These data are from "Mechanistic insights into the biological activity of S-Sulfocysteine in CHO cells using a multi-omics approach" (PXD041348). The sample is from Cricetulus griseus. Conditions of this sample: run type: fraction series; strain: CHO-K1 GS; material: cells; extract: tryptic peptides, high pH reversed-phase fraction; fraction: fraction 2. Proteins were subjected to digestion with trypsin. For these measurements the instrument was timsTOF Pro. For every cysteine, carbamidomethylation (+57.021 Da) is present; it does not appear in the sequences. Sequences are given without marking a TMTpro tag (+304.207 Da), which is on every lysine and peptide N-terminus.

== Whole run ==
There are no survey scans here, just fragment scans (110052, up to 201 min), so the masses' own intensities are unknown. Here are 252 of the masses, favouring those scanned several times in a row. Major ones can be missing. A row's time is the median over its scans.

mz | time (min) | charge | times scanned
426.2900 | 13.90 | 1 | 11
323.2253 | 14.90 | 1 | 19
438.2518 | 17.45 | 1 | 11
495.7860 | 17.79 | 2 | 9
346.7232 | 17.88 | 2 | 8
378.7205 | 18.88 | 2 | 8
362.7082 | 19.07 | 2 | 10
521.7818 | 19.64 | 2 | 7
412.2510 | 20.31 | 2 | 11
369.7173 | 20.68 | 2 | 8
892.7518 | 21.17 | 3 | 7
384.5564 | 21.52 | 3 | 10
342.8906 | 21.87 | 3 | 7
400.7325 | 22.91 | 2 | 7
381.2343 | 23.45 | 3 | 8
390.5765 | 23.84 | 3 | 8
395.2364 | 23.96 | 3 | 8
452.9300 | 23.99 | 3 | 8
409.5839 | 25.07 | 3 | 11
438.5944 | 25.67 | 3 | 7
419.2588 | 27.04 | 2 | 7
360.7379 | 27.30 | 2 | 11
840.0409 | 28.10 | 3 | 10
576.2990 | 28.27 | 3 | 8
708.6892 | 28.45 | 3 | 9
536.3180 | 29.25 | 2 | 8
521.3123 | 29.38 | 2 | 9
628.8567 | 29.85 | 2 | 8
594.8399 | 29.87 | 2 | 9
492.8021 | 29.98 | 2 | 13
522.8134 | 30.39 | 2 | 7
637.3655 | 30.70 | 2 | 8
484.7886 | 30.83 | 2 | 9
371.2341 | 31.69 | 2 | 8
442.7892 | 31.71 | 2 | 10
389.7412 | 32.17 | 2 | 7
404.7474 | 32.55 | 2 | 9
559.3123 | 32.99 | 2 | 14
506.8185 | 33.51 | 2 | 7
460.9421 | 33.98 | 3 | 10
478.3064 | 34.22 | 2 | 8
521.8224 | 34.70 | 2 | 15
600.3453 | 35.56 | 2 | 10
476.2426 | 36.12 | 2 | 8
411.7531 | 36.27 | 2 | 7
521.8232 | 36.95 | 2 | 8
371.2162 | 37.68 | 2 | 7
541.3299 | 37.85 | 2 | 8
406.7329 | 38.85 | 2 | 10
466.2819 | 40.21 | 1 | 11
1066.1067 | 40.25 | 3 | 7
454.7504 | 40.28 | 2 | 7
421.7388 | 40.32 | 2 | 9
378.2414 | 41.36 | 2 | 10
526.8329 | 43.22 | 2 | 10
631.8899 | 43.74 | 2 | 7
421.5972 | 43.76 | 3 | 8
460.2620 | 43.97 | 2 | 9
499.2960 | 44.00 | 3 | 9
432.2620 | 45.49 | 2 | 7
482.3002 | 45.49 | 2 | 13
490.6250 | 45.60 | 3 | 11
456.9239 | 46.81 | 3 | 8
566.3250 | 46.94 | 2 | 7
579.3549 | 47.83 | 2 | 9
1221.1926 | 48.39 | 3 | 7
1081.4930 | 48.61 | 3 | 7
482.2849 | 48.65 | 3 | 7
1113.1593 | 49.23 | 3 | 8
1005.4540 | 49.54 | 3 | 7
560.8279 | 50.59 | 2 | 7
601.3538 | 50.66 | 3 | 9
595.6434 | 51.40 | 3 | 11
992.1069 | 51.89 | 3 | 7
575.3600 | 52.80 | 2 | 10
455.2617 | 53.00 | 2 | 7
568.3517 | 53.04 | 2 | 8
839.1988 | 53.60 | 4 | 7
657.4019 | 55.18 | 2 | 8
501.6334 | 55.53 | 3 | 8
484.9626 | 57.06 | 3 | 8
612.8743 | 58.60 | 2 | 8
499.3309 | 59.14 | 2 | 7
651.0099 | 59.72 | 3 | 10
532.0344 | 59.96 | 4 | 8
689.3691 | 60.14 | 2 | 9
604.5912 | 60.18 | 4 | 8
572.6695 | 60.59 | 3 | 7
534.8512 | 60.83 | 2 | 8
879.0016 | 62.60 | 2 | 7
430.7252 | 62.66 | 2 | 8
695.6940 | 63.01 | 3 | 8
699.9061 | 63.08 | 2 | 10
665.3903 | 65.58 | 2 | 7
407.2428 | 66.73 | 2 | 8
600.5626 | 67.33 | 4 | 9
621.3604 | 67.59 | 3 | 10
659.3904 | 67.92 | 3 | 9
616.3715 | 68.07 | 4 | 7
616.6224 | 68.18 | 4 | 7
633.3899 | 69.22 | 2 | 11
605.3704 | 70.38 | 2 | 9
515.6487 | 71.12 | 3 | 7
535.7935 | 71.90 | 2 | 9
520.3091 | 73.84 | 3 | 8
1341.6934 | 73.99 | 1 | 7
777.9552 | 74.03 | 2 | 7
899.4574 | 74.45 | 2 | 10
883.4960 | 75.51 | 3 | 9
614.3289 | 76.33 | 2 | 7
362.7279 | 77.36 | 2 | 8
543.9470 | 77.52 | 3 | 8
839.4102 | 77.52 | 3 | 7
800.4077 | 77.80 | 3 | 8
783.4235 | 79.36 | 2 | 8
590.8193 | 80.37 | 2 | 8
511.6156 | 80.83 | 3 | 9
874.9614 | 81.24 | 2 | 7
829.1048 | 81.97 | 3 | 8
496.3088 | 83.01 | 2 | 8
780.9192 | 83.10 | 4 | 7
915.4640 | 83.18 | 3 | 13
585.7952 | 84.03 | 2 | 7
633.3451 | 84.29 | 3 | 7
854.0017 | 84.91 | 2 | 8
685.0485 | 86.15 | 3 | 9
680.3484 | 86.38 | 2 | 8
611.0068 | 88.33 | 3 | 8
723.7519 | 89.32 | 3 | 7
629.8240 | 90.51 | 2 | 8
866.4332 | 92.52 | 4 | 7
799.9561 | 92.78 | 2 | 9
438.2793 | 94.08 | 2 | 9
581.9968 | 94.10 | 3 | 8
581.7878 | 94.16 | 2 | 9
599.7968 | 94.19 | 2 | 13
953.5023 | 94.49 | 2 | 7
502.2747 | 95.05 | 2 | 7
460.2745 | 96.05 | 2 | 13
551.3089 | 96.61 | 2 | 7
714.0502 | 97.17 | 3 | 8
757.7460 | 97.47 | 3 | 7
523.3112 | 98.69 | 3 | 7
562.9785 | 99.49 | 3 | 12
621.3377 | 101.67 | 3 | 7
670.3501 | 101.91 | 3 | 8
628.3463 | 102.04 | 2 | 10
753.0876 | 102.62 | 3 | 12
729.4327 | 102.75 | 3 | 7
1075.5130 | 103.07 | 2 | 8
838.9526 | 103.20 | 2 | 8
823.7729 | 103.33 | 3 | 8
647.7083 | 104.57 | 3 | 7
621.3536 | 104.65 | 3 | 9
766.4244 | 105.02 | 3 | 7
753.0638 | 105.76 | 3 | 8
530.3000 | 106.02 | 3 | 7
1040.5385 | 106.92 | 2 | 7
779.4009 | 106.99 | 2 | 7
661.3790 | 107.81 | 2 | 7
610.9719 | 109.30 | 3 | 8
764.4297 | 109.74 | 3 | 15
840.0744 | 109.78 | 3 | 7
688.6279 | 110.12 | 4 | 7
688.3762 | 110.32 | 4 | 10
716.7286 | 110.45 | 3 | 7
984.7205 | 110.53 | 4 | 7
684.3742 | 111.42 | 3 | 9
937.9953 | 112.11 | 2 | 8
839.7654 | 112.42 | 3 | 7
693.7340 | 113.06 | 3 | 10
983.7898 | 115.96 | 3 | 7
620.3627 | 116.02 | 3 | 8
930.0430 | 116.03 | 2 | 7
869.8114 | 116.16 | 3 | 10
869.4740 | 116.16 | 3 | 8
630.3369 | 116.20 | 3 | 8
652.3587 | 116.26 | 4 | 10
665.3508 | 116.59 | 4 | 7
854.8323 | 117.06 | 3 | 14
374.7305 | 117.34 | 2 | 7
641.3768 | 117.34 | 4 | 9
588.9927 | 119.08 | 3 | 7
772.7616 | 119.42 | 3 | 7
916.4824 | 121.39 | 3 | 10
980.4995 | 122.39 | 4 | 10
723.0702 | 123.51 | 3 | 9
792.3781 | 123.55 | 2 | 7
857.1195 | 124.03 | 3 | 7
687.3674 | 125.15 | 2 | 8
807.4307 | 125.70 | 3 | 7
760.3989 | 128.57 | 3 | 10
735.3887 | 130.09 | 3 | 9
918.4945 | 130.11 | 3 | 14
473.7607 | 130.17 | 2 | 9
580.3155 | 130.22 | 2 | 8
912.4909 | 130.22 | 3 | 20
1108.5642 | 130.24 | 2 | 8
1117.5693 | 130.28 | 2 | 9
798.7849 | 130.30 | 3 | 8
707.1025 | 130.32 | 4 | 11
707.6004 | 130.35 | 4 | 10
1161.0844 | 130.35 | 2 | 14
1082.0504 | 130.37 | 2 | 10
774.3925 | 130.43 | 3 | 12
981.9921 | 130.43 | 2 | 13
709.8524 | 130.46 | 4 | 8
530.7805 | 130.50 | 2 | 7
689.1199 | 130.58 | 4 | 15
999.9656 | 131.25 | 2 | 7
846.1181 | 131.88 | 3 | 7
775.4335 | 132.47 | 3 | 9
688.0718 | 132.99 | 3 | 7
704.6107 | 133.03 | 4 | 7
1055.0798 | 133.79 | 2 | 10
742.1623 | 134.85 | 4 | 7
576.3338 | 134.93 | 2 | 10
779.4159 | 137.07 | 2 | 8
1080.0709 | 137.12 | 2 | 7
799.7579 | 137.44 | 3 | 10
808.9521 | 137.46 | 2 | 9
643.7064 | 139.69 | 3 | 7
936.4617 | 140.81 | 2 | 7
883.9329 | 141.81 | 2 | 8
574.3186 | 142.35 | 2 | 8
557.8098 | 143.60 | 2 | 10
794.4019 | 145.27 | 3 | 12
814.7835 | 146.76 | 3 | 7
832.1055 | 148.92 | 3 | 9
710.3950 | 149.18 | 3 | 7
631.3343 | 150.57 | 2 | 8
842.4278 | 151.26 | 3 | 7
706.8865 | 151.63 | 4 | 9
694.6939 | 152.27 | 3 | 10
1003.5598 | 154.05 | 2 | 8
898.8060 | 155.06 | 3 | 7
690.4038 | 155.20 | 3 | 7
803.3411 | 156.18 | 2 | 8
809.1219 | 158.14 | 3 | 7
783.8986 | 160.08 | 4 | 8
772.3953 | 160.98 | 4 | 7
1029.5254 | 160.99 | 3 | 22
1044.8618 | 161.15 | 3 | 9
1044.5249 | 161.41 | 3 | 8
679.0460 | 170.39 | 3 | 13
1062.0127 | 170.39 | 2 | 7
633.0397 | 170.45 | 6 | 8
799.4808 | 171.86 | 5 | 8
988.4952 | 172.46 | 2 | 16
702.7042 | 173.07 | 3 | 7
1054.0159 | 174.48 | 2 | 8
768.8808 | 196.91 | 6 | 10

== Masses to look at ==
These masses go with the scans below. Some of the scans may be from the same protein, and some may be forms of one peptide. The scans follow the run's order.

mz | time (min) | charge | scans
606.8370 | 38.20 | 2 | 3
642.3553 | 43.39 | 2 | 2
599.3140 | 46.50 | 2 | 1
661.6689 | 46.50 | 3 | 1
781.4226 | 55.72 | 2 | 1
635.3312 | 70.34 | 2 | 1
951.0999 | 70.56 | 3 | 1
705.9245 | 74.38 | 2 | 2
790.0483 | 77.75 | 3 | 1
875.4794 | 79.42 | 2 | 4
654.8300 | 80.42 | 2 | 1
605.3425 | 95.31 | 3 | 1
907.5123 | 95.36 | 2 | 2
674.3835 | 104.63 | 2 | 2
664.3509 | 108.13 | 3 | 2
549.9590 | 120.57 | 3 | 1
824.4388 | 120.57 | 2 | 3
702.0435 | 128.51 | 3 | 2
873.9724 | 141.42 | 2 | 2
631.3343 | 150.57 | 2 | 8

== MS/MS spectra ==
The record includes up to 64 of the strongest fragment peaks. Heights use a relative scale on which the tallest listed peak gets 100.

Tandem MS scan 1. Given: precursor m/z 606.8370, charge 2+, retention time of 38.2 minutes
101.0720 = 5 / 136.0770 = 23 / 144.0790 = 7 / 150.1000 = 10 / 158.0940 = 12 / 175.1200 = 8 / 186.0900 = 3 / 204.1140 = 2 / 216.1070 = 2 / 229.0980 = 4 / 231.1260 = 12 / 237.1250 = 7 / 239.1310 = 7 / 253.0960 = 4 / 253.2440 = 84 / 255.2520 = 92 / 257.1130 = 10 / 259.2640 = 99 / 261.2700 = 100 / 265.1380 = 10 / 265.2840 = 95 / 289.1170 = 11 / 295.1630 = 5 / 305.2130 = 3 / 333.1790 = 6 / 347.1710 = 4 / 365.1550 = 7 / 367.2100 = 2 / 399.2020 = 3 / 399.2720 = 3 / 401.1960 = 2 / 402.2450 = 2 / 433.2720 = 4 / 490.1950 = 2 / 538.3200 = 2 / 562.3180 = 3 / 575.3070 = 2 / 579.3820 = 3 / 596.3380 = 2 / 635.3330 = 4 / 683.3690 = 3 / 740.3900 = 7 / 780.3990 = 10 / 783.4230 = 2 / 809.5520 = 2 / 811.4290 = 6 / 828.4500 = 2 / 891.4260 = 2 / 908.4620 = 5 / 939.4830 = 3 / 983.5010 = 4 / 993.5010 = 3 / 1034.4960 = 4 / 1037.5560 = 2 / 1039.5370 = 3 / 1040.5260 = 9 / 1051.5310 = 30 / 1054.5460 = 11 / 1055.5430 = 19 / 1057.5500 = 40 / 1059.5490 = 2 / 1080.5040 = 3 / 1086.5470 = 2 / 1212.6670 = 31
Peak identities: 175.1200 y1, 402.2450 y3, 780.3990 y7, 433.2720 b1, 596.3380 b2, 683.3690 b3, 740.3900 b4, 811.4290 b5, 939.4830 b6, 158.0940 y1-17, 1212.6670 p, 101.0720 imm. Q, 136.0770 imm. Y, 305.2130 tag ion
Candidate peptides:
  QYSGAQVR 85%
Source protein: Elongation factor 1-gamma (Eef1g, A0A9J7JHW4)

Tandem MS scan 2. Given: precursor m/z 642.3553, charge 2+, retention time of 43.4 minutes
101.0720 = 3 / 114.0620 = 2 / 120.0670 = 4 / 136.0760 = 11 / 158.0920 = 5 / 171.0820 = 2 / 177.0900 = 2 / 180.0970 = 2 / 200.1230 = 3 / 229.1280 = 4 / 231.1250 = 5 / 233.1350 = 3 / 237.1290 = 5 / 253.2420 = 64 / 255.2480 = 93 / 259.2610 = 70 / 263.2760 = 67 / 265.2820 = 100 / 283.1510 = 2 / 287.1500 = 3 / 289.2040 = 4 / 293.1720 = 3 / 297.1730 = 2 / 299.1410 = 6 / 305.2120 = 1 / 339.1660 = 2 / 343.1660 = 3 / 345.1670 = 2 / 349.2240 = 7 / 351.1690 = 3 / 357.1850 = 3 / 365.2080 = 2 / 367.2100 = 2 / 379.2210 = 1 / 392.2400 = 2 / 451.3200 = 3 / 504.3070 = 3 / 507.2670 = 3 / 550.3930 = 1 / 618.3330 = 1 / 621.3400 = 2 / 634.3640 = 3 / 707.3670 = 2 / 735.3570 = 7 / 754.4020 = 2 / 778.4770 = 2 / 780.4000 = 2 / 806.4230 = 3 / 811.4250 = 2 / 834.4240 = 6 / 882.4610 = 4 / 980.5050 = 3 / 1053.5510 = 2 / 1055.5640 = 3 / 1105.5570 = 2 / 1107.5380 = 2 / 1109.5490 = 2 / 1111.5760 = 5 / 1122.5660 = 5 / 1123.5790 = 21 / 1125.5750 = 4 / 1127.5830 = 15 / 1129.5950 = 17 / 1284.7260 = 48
Peak identities: 780.4000 y7, 504.3070 b2, 754.4020 b4, 811.4250 b5, 882.4610 b6, 158.0920 y1-17, 101.0720 imm. Q, 136.0760 imm. Y, 305.2120 tag ion
Candidate peptides:
  AQYSGAQVR 40%
Source protein: Elongation factor 1-gamma (Eef1g, A0A9J7JHW4), if the peptide is right

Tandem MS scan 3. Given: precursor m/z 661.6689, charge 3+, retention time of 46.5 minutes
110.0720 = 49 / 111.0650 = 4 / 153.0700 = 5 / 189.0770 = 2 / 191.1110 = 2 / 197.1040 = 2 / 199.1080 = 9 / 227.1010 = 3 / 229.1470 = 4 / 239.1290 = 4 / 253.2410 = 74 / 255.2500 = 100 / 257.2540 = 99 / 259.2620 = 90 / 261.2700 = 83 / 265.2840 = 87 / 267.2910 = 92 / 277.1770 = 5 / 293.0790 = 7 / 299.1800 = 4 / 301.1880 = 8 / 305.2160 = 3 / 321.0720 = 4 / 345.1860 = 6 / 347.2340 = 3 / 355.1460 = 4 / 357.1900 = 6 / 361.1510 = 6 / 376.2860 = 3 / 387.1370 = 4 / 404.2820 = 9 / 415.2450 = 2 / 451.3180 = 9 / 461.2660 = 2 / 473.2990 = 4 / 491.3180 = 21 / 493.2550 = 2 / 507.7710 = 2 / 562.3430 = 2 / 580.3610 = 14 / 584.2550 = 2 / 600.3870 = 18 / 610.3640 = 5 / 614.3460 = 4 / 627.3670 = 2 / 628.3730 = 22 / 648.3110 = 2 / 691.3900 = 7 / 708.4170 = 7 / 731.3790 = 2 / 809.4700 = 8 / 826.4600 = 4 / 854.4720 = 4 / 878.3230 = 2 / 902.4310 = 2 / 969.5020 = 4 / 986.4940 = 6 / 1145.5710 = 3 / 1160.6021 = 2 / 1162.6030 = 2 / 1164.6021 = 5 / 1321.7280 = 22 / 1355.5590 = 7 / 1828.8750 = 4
Peak identities: 451.3180 y1, 580.3610 y2, 708.4170 y3, 809.4700 y4, 969.5020 y5, 404.2820 b1, 491.3180 b2, 628.3730 b3, 854.4720 b5, 562.3430 y2-18, 691.3900 y3-17, 473.2990 b2-18, 610.3640 b3-18, 376.2860 a1, 600.3870 a3, 110.0720 imm. H, 305.2160 tag ion
Candidate peptides:
  VSHPECCTQEK 99%
Source protein: La-related protein 7 (Larp7, A0A061IM88)

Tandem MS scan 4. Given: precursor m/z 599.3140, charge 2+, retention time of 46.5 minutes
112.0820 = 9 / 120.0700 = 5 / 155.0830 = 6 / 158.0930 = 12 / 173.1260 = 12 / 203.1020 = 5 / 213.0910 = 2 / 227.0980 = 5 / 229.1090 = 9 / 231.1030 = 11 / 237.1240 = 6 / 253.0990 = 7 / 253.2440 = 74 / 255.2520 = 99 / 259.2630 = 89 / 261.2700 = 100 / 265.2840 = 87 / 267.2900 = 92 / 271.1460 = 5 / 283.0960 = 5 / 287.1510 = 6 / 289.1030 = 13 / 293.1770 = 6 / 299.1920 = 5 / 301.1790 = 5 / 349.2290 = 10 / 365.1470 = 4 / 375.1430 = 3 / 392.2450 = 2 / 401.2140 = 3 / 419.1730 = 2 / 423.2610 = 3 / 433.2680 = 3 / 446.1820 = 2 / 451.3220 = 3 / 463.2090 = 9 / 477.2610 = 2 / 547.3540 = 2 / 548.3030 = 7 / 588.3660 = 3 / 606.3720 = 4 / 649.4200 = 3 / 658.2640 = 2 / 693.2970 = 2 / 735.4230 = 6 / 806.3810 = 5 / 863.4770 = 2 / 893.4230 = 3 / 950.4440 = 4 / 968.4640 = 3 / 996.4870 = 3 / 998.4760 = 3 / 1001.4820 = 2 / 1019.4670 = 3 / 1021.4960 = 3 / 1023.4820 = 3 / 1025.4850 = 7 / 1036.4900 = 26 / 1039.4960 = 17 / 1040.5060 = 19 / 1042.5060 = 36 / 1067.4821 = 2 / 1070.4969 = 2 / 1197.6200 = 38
Peak identities: 463.2090 y4, 693.2970 y6, 806.3810 y7, 392.2450 b1, 606.3720 b3, 735.4230 b4, 863.4770 b6, 158.0930 y1-17, 375.1430 y3-17, 446.1820 y4-17, 588.3660 b3-18, 1197.6200 p
Candidate peptides:
  SLTEAGCR 75%
Source protein: Laminin subunit gamma-1 (Lamc1, A0A8C2LYC0), if the peptide is right

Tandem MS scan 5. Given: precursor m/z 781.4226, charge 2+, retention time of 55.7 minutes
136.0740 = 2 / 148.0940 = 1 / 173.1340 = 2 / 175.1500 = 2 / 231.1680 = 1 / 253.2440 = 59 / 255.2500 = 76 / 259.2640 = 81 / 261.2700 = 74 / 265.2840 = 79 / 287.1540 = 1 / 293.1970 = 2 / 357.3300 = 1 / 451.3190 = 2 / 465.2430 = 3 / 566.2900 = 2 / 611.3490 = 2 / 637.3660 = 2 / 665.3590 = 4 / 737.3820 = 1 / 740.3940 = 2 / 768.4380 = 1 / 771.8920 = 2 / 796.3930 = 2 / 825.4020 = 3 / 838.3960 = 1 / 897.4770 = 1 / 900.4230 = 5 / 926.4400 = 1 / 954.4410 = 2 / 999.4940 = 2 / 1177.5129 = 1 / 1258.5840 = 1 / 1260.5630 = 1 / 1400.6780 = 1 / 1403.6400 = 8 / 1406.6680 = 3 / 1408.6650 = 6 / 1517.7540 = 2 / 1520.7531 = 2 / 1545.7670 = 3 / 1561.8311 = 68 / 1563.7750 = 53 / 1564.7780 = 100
Peak identities: 451.3190 y1, 768.4380 y4, 897.4770 y5, 665.3590 b3, 637.3660 a3, 1561.8311 p
Candidate peptides:
  TMQESTEK 90%
Source protein: La-related protein 7 (Larp7, A0A061IM88)

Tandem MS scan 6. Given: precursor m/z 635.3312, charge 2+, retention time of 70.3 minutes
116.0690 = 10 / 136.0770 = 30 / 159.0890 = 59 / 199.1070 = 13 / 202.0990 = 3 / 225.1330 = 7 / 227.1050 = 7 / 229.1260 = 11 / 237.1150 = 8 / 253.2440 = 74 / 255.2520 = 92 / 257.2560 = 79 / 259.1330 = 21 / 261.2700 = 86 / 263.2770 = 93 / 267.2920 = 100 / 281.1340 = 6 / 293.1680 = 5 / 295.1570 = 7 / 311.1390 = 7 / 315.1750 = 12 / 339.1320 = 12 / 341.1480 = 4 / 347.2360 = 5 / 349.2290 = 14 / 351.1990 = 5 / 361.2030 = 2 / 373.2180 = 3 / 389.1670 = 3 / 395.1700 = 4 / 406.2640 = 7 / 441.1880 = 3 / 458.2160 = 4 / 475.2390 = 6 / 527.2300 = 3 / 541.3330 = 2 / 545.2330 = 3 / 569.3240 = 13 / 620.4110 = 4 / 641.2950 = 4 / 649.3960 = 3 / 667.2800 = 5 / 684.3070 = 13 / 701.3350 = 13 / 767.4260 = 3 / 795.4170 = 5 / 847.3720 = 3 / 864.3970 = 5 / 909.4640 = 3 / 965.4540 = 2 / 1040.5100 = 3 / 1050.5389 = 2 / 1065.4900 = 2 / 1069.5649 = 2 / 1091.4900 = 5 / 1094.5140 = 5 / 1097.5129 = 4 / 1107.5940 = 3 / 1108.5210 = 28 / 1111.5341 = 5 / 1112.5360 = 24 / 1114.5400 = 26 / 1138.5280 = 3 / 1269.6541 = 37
Peak identities: none made
Candidate peptides: not identified

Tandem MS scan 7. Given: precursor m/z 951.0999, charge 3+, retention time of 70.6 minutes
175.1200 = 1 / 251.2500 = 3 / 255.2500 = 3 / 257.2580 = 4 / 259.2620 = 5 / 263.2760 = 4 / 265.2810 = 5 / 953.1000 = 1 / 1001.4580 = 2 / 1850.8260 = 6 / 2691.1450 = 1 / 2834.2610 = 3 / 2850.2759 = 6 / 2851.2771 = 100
Peak identities: 175.1200 y1, 1001.4580 y9, 1850.8260 b12, 2851.2771 p
Candidate peptides:
  LCRPCQCNDNIDPNAVGNCNR 60%
Source protein: Laminin subunit gamma-1 (Lamc1, A0A8C2LYC0), if the peptide is right

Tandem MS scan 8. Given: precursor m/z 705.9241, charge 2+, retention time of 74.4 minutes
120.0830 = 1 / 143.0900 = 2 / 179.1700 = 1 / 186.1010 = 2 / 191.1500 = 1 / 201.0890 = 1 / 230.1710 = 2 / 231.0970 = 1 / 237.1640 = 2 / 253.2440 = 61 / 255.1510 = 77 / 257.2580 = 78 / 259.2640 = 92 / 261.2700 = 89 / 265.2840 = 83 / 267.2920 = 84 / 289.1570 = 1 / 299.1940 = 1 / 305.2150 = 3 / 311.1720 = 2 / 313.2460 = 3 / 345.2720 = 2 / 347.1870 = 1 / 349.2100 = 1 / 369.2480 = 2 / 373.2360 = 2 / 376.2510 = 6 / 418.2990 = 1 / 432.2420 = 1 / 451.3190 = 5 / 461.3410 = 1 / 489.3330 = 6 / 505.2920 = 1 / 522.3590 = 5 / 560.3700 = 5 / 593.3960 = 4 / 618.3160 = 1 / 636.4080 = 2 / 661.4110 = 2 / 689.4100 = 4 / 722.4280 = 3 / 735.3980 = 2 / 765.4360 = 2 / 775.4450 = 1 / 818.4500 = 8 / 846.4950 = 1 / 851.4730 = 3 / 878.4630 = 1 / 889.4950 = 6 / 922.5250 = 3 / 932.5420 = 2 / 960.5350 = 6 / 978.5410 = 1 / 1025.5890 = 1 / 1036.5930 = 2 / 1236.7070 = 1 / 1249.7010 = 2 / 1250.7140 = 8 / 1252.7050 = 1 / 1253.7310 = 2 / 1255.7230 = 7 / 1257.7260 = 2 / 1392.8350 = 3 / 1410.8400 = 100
Peak identities: 451.3190 y1, 522.3590 y2, 593.3960 y3, 722.4280 y4, 851.4730 y5, 922.5250 y6, 376.2510 b1, 489.3330 b2, 560.3700 b3, 689.4100 b4, 818.4500 b5, 889.4950 b6, 960.5350 b7, 461.3410 a2, 1410.8400 p, 305.2150 tag ion
Candidate peptides:
  ALAEEAAK 90%
Source protein: Laminin subunit gamma-1 (Lamc1, A0A8C2LYC0)

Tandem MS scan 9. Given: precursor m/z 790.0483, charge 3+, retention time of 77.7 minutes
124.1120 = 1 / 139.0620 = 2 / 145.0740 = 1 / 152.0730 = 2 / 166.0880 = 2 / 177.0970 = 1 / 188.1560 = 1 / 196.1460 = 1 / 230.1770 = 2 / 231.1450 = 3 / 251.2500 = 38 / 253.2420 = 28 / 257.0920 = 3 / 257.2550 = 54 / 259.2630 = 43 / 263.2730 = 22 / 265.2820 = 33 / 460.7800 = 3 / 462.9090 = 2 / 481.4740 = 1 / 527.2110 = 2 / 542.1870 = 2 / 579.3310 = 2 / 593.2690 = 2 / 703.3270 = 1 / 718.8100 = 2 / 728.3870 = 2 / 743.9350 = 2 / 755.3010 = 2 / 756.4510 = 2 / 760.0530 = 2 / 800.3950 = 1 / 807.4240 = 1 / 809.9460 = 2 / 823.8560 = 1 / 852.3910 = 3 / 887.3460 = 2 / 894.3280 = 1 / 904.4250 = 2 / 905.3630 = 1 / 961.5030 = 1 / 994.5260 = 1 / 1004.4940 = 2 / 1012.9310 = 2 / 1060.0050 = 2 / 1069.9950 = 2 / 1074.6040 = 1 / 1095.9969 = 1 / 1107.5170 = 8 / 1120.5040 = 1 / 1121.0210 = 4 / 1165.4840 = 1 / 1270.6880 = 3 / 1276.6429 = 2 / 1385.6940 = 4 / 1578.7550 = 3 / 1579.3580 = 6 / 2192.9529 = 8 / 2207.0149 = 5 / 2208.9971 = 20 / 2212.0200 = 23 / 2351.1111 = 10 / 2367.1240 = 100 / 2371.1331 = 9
Peak identities: 755.3010 y6, 1385.6940 b6, 807.4240 b8(2+)
Candidate peptides:
  CVCKDNVEGFSCER 60%
Source protein: Laminin subunit gamma-1 (Lamc1, A0A8C2LYC0), if the peptide is right

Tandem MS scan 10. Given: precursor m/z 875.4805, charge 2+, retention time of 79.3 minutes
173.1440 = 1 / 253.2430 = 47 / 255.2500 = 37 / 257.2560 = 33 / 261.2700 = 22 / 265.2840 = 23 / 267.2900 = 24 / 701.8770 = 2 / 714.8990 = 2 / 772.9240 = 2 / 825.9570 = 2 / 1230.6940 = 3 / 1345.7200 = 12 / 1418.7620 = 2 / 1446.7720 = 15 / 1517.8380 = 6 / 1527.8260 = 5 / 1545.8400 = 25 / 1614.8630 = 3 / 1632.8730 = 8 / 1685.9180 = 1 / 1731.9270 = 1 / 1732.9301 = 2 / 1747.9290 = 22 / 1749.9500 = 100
Peak identities: 1230.6940 b5, 1345.7200 b6, 1446.7720 b7, 1545.8400 b8, 1632.8730 b9, 1527.8260 b8-18, 1614.8630 b9-18, 1517.8380 a8, 1749.9500 p
Candidate peptides:
  KYSNEDTVSV 99%
Source protein: Elongation factor 1-gamma (Eef1g, A0A9J7JHW4)

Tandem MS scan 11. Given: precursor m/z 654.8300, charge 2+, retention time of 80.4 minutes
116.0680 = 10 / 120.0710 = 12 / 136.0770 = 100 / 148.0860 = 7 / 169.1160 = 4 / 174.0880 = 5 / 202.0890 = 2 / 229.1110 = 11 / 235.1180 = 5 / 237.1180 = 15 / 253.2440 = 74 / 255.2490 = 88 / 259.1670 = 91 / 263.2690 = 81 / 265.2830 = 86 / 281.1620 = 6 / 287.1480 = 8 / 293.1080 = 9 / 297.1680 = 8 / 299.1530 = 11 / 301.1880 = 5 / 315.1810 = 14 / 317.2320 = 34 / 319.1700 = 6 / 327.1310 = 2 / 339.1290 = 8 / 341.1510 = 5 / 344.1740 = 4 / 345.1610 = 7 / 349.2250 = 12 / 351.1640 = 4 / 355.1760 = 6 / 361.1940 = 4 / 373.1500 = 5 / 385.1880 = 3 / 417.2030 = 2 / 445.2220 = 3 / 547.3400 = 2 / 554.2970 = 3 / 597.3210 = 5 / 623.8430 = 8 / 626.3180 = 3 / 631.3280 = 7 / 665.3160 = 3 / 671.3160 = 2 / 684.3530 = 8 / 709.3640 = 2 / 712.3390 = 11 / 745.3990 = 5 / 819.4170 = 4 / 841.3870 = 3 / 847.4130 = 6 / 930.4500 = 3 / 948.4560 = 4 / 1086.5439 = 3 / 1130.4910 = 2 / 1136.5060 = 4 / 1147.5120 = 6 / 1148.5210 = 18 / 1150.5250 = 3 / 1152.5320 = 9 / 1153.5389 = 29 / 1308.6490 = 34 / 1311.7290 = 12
Peak identities: 361.1940 y2, 712.3390 y5, 841.3870 y6, 597.3210 b2, 684.3530 b3, 847.4130 b4, 948.4560 b5, 344.1740 y2-17, 445.2220 y3-17, 930.4500 b5-18, 819.4170 a4, 1308.6490 p, 136.0770 imm. Y
Candidate peptides:
  YESYTWR 55%
Source protein: Elongation factor 1-gamma (Eef1g, A0A9J7JHW4), if the peptide is right

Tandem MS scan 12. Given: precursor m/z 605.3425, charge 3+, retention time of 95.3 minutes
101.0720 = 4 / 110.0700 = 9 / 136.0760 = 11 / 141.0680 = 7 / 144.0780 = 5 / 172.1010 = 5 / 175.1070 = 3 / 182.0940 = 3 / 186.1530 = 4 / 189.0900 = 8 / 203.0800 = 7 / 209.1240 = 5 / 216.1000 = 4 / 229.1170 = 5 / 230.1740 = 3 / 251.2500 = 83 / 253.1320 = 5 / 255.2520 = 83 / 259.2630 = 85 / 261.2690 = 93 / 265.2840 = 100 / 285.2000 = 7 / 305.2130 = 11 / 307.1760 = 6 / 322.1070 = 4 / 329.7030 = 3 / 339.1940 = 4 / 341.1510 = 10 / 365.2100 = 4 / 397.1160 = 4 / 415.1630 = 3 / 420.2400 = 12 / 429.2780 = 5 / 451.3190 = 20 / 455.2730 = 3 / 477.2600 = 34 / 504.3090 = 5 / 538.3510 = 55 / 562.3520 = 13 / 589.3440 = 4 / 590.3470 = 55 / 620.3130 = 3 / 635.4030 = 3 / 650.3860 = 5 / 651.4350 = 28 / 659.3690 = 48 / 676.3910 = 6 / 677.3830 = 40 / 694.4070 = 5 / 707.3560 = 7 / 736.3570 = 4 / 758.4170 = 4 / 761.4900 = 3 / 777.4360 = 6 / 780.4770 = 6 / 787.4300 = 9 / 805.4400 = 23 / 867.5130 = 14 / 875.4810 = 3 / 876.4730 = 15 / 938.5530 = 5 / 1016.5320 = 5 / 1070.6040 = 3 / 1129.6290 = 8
Peak identities: 451.3190 y1, 538.3510 y2, 651.4350 y3, 780.4770 y4, 867.5130 y5, 938.5530 y6, 420.2400 b1, 477.2600 b2, 590.3470 b3, 677.3830 b4, 805.4400 b5, 876.4730 b6, 659.3690 b4-18, 787.4300 b5-18, 1016.5320 b8-18, 562.3520 a3, 777.4360 a5, 101.0720 imm. Q, 305.2130 tag ion
Candidate peptides:
  DGISQAASEISK 99%
Source protein: La-related protein 7 (Larp7, A0A061IM88)

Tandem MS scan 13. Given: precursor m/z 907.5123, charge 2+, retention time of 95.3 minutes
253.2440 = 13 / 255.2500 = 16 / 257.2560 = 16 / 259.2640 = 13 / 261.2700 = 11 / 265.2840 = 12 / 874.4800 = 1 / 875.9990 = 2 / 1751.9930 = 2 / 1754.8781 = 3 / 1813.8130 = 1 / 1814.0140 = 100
Peak identities: 1814.0140 p
Candidate peptides:
  DGISQAASEISK 60%
Source protein: La-related protein 7 (Larp7, A0A061IM88), if the peptide is right

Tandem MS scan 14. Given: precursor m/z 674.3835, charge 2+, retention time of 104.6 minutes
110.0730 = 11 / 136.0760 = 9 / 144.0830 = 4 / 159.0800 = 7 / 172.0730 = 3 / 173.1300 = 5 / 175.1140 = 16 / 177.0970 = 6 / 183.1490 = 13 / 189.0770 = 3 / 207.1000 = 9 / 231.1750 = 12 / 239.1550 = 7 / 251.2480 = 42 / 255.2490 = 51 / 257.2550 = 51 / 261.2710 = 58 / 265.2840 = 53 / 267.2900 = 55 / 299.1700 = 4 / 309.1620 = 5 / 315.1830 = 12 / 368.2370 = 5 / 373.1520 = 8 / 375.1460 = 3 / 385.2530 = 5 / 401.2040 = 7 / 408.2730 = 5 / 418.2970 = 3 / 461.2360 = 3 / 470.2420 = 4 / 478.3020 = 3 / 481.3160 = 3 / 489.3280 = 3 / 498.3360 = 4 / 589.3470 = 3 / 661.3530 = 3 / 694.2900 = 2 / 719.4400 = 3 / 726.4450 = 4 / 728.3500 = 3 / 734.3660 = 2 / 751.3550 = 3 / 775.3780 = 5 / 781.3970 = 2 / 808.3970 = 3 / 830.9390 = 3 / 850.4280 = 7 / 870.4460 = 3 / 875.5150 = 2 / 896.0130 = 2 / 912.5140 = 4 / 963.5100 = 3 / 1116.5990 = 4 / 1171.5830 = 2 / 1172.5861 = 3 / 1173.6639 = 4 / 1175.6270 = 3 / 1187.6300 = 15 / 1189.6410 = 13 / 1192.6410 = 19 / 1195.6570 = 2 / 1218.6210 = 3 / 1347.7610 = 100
Peak identities: 385.2530 y3, 498.3360 y4, 726.4450 y6, 912.5140 y8, 751.3550 b4, 850.4280 b5, 963.5100 b6, 1173.6639 b8, 481.3160 y4-17, 1347.7610 p
Candidate peptides:
  MGEEVIPLR 90%
Source protein: La-related protein 7 (Larp7, A0A061IM88)

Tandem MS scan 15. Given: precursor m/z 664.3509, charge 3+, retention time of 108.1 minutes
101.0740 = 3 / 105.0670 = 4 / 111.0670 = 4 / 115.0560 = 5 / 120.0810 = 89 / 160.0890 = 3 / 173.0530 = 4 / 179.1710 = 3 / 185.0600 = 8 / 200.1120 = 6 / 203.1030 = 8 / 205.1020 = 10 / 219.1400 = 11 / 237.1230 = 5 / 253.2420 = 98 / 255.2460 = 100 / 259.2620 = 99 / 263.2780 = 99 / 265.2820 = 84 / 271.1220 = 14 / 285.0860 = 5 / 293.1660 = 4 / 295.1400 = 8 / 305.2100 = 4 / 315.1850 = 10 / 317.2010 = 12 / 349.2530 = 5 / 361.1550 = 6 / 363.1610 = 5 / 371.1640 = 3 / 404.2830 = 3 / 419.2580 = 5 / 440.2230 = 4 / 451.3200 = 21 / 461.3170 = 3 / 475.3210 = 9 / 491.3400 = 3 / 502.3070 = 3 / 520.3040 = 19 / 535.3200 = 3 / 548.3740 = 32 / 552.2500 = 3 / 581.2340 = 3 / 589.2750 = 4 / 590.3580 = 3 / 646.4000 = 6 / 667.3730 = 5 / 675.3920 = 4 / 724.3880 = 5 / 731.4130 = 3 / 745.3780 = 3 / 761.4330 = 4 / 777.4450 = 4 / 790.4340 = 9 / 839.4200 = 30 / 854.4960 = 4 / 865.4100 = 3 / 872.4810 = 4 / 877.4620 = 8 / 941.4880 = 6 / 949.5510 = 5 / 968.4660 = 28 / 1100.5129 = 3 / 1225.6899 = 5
Peak identities: 451.3200 y1, 548.3740 y2, 777.4450 y4, 419.2580 b1, 520.3040 b2, 667.3730 b3, 724.3880 b4, 839.4200 b5, 968.4660 b6, 120.0810 imm. F
Candidate peptides:
  NTFGDEVFNDPK 99%
Source protein: Laminin subunit gamma-1 (Lamc1, A0A8C2LYC0)

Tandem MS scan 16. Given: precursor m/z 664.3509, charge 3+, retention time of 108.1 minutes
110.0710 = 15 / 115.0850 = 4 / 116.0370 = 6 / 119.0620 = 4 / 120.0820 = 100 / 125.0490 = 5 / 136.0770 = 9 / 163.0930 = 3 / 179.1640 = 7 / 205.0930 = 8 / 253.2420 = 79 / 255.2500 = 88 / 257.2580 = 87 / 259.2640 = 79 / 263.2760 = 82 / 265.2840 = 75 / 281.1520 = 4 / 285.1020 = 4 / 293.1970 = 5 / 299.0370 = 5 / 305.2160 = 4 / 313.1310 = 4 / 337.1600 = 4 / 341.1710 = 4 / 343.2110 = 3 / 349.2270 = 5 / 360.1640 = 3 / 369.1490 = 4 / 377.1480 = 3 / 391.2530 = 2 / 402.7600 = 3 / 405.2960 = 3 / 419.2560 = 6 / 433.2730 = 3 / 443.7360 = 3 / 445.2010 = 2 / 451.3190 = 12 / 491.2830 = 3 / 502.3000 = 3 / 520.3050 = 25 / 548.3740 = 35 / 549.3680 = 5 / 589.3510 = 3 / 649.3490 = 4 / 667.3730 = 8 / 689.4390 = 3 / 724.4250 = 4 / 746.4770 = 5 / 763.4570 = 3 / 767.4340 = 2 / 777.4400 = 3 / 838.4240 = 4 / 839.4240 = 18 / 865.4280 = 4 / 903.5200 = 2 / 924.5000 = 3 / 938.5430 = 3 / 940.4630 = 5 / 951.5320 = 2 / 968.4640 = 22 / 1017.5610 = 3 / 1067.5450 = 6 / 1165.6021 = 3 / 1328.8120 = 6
Same precursor as scan 15 and at about the same time. Shared peaks include that scan's b1, b2, b3, b5, b6, y1, y2 and y4.
Peak identities: 451.3190 y1, 548.3740 y2, 777.4400 y4, 924.5000 y5, 419.2560 b1, 520.3050 b2, 667.3730 b3, 839.4240 b5, 968.4640 b6, 1067.5450 b7, 502.3000 b2-18, 940.4630 a6, 377.1480 int. FND, 120.0820 imm. F, 305.2160 tag ion
Candidate peptides:
  NTFGDEVFNDPK 99%
Source protein: Laminin subunit gamma-1 (Lamc1, A0A8C2LYC0)

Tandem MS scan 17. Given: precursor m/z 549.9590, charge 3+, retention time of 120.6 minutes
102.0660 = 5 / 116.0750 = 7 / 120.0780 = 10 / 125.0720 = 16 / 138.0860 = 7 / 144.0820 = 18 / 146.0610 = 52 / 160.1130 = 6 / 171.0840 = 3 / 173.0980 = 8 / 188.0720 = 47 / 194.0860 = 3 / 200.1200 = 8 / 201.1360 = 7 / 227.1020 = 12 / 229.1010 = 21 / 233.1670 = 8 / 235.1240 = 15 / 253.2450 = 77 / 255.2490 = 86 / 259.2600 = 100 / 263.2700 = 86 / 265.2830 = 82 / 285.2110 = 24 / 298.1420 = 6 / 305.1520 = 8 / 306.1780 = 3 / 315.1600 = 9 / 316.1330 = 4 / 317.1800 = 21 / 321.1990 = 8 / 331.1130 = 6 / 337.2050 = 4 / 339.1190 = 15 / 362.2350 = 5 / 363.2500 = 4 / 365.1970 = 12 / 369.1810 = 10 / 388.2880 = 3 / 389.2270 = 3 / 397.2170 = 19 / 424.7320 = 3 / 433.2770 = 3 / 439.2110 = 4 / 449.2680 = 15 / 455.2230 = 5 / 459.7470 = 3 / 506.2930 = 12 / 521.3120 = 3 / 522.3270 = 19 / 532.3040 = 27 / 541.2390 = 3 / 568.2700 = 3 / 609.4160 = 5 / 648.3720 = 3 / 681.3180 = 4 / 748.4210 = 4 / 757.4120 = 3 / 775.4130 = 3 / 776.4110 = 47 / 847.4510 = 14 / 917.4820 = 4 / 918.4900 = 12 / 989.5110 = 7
Peak identities: 362.2350 b1, 449.2680 b2, 776.4110 b5, 847.4510 b6, 918.4900 b7, 989.5110 b8, 316.1330 y2-17, 532.3040 b3-18, 522.3270 a3, 748.4210 a5
Candidate peptides:
  GSTPEAAAQVVQW 75%
Source protein: Elongation factor 1-gamma (Eef1g, A0A9J7JHW4), if the peptide is right

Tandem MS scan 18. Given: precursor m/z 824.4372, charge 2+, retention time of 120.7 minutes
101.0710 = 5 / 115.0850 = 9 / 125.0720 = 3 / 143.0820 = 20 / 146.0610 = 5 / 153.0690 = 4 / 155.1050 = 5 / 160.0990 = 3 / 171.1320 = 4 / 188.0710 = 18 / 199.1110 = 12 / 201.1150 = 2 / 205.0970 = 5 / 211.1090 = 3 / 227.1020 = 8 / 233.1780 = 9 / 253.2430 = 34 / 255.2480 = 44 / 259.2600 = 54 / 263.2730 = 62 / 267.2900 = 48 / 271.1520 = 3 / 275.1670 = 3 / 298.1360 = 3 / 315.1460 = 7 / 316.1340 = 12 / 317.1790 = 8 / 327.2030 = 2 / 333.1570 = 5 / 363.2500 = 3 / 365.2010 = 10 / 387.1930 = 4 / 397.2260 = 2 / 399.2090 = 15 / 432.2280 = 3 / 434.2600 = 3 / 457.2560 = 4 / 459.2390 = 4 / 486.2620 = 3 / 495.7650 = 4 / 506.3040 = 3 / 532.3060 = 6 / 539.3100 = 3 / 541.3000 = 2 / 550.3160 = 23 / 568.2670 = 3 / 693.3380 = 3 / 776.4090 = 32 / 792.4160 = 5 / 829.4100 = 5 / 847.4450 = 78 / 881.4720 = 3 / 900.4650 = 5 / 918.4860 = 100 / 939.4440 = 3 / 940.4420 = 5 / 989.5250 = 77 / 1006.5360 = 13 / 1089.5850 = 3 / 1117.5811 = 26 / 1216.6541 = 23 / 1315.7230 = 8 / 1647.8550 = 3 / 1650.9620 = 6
Peak identities: 205.0970 y1, 333.1570 y2, 432.2280 y3, 550.3160 b3, 776.4090 b5, 847.4450 b6, 918.4860 b7, 989.5250 b8, 1117.5811 b9, 1216.6541 b10, 1315.7230 b11, 315.1460 y2-18, 316.1340 y2-17, 532.3060 b3-18, 900.4650 b7-18, 1089.5850 a9, 143.0820 int. AA, 227.1020 int. PE, 327.2030 int. QVV, 101.0710 imm. Q
Candidate peptides:
  GSTPEAAAQVVQW 99%
Source protein: Elongation factor 1-gamma (Eef1g, A0A9J7JHW4)

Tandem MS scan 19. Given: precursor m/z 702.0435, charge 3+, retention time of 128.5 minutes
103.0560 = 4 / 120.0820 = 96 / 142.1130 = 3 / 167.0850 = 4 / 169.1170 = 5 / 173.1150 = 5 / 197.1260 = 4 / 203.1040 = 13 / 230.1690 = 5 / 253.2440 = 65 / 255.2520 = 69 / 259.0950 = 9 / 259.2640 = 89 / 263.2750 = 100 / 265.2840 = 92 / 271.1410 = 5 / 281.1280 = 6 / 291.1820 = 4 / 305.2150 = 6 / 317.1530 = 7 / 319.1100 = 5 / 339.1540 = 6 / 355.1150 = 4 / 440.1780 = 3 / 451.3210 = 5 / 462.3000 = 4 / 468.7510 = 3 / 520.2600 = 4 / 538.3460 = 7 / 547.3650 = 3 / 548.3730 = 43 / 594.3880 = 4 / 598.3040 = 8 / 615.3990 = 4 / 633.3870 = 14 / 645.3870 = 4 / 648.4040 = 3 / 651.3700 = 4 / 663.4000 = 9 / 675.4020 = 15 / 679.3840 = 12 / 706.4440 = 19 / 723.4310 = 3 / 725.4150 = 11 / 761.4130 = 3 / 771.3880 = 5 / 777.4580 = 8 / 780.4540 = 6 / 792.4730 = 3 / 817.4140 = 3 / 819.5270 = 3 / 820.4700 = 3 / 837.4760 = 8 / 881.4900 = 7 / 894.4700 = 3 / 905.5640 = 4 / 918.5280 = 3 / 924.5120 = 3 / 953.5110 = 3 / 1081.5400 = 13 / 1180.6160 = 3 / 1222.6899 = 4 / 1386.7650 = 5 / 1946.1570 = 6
Relative to scan 15, this peptide measures about 113.08 Da heavier. Recurring here: that scan's y1 and y2. Shifted by that mass: that scan's b2 to 633.3870 (b3 here), b3 to 780.4540 (b4 here), b4 to 837.4760 (b5 here), b6 to 1081.5400 (b7 here).
Peak identities: 451.3210 y1, 548.3730 y2, 663.4000 y3, 924.5120 y5, 633.3870 b3, 780.4540 b4, 837.4760 b5, 1081.5400 b7, 1180.6160 b8, 645.3870 y3-18, 120.0820 imm. F, 305.2150 tag ion
Candidate peptides:
  LNTFGDEVFNDPK 99%
Source protein: Laminin subunit gamma-1 (Lamc1, A0A8C2LYC0)

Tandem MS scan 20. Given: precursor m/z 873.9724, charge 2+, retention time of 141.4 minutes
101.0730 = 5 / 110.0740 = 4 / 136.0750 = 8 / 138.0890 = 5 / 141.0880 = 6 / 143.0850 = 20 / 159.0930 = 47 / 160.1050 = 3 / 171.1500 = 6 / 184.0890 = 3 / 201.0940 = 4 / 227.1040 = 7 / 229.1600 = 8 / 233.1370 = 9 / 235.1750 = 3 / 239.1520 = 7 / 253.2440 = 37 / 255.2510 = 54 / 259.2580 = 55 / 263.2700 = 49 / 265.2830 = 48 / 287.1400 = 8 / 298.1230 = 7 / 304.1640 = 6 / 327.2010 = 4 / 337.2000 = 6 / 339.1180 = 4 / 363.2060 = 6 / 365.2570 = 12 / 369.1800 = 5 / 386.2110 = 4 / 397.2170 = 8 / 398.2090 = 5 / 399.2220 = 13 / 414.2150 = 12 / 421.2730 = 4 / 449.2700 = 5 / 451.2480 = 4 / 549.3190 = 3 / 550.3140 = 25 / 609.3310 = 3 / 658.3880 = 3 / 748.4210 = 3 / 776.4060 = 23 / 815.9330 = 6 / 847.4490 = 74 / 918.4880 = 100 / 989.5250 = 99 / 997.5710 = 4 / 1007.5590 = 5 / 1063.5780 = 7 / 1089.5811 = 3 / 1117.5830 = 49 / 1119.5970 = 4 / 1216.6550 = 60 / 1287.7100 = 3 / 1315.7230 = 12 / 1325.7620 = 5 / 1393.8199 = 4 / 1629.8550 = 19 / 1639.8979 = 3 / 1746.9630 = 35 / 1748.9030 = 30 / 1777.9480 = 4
Compared with scan 18, the neutral mass is about 99.07 Da heavier. Shared peaks include scan 18's b3, b5, b6, b7, b8, b9, b10 and b11. Shifted by that mass: scan 18's y1 to 304.1640 (y2 here).
Peak identities: 304.1640 y2, 449.2700 b2, 550.3140 b3, 776.4060 b5, 847.4490 b6, 918.4880 b7, 989.5250 b8, 1117.5830 b9, 1216.6550 b10, 1315.7230 b11, 1629.8550 b13, 414.2150 y3-18, 421.2730 a2, 748.4210 a5, 1089.5811 a9, 227.1040 int. PE, 327.2010 int. QVV, 369.1800 int. PEAA, 159.0930 imm. W
Candidate peptides:
  GSTPEAAAQVVQWV 99%
Source protein: Elongation factor 1-gamma (Eef1g, A0A9J7JHW4)

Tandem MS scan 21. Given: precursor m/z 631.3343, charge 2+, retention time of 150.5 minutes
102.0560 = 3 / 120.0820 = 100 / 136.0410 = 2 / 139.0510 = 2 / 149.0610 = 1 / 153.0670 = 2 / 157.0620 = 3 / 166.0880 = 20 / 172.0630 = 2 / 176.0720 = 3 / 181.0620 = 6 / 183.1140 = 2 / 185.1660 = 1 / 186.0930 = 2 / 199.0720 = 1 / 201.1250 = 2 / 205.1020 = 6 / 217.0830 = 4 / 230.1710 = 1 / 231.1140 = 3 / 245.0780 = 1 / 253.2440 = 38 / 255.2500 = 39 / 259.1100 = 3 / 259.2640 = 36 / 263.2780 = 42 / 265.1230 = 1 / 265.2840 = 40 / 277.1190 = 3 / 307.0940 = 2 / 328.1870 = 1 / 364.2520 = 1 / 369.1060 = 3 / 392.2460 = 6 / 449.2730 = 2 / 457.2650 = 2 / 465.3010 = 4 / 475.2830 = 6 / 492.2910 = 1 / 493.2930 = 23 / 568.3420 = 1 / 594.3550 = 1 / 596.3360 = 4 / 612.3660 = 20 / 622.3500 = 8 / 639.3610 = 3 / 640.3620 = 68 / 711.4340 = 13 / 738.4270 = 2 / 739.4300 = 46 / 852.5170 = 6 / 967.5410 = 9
Peak identities: 166.0880 y1, 392.2460 b1, 493.2930 b2, 640.3620 b3, 739.4300 b4, 852.5170 b5, 967.5410 b6, 277.1190 y2-18, 475.2830 b2-18, 622.3500 b3-18, 364.2520 a1, 465.3010 a2, 612.3660 a3, 711.4340 a4, 217.0830 int. DE-28, 245.0780 int. DE, 328.1870 int. VLD, 102.0560 imm. E, 120.0820 imm. F
Candidate peptides:
  STFVLDEF 99%
Source protein: Elongation factor 1-gamma (Eef1g, A0A9J7JHW4)

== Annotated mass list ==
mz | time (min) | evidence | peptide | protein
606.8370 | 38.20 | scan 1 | QYSGAQVR | Eef1g
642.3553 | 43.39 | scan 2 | AQYSGAQVR (only a guess) | Eef1g, if the peptide is right
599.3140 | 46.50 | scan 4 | SLTEAGCR (uncertain) | Lamc1, if the peptide is right
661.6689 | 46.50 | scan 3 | VSHPECCTQEK | Larp7
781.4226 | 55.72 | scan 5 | TMQESTEK | Larp7
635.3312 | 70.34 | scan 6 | unlabelled | -
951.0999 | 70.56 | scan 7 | LCRPCQCNDNIDPNAVGNCNR (uncertain) | Lamc1, if the peptide is right
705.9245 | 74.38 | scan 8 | ALAEEAAK | Lamc1
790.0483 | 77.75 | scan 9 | CVCKDNVEGFSCER (uncertain) | Lamc1, if the peptide is right
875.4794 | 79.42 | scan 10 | KYSNEDTVSV | Eef1g
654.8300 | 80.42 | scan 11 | YESYTWR (uncertain) | Eef1g, if the peptide is right
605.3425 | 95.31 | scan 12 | DGISQAASEISK | Larp7
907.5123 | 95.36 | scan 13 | DGISQAASEISK (uncertain) | Larp7, if the peptide is right
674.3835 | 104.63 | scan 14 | MGEEVIPLR | Larp7
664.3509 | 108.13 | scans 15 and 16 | NTFGDEVFNDPK | Lamc1
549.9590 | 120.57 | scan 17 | GSTPEAAAQVVQW (uncertain) | Eef1g, if the peptide is right
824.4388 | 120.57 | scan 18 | GSTPEAAAQVVQW | Eef1g
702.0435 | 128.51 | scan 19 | LNTFGDEVFNDPK | Lamc1
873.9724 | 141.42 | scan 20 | GSTPEAAAQVVQWV | Eef1g
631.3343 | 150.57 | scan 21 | STFVLDEF | Eef1g

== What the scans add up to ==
- Scans 1, 10, 18, 20 and 21: 5 peptides of Elongation factor 1-gamma (Eef1g, A0A9J7JHW4). These scans cover residues 23-30, 86-99, 286-293 and 296-305 of its 437 residues. Scans 2, 11 and 17 may belong here too.
- Scans 3, 5, 12 and 14: 4 peptides of La-related protein 7 (Larp7, A0A061IM88). These scans cover residues 8-15, 315-326, 367-375 and 430-440 of its 579 residues. Scan 13 may belong here too.
- Scans 8, 15, 16 and 19: 3 peptides of Laminin subunit gamma-1 (Lamc1, A0A8C2LYC0). These scans cover residues 254-266 and 1345-1352 of its 1607 residues. Scans 4, 7 and 9 may belong here too.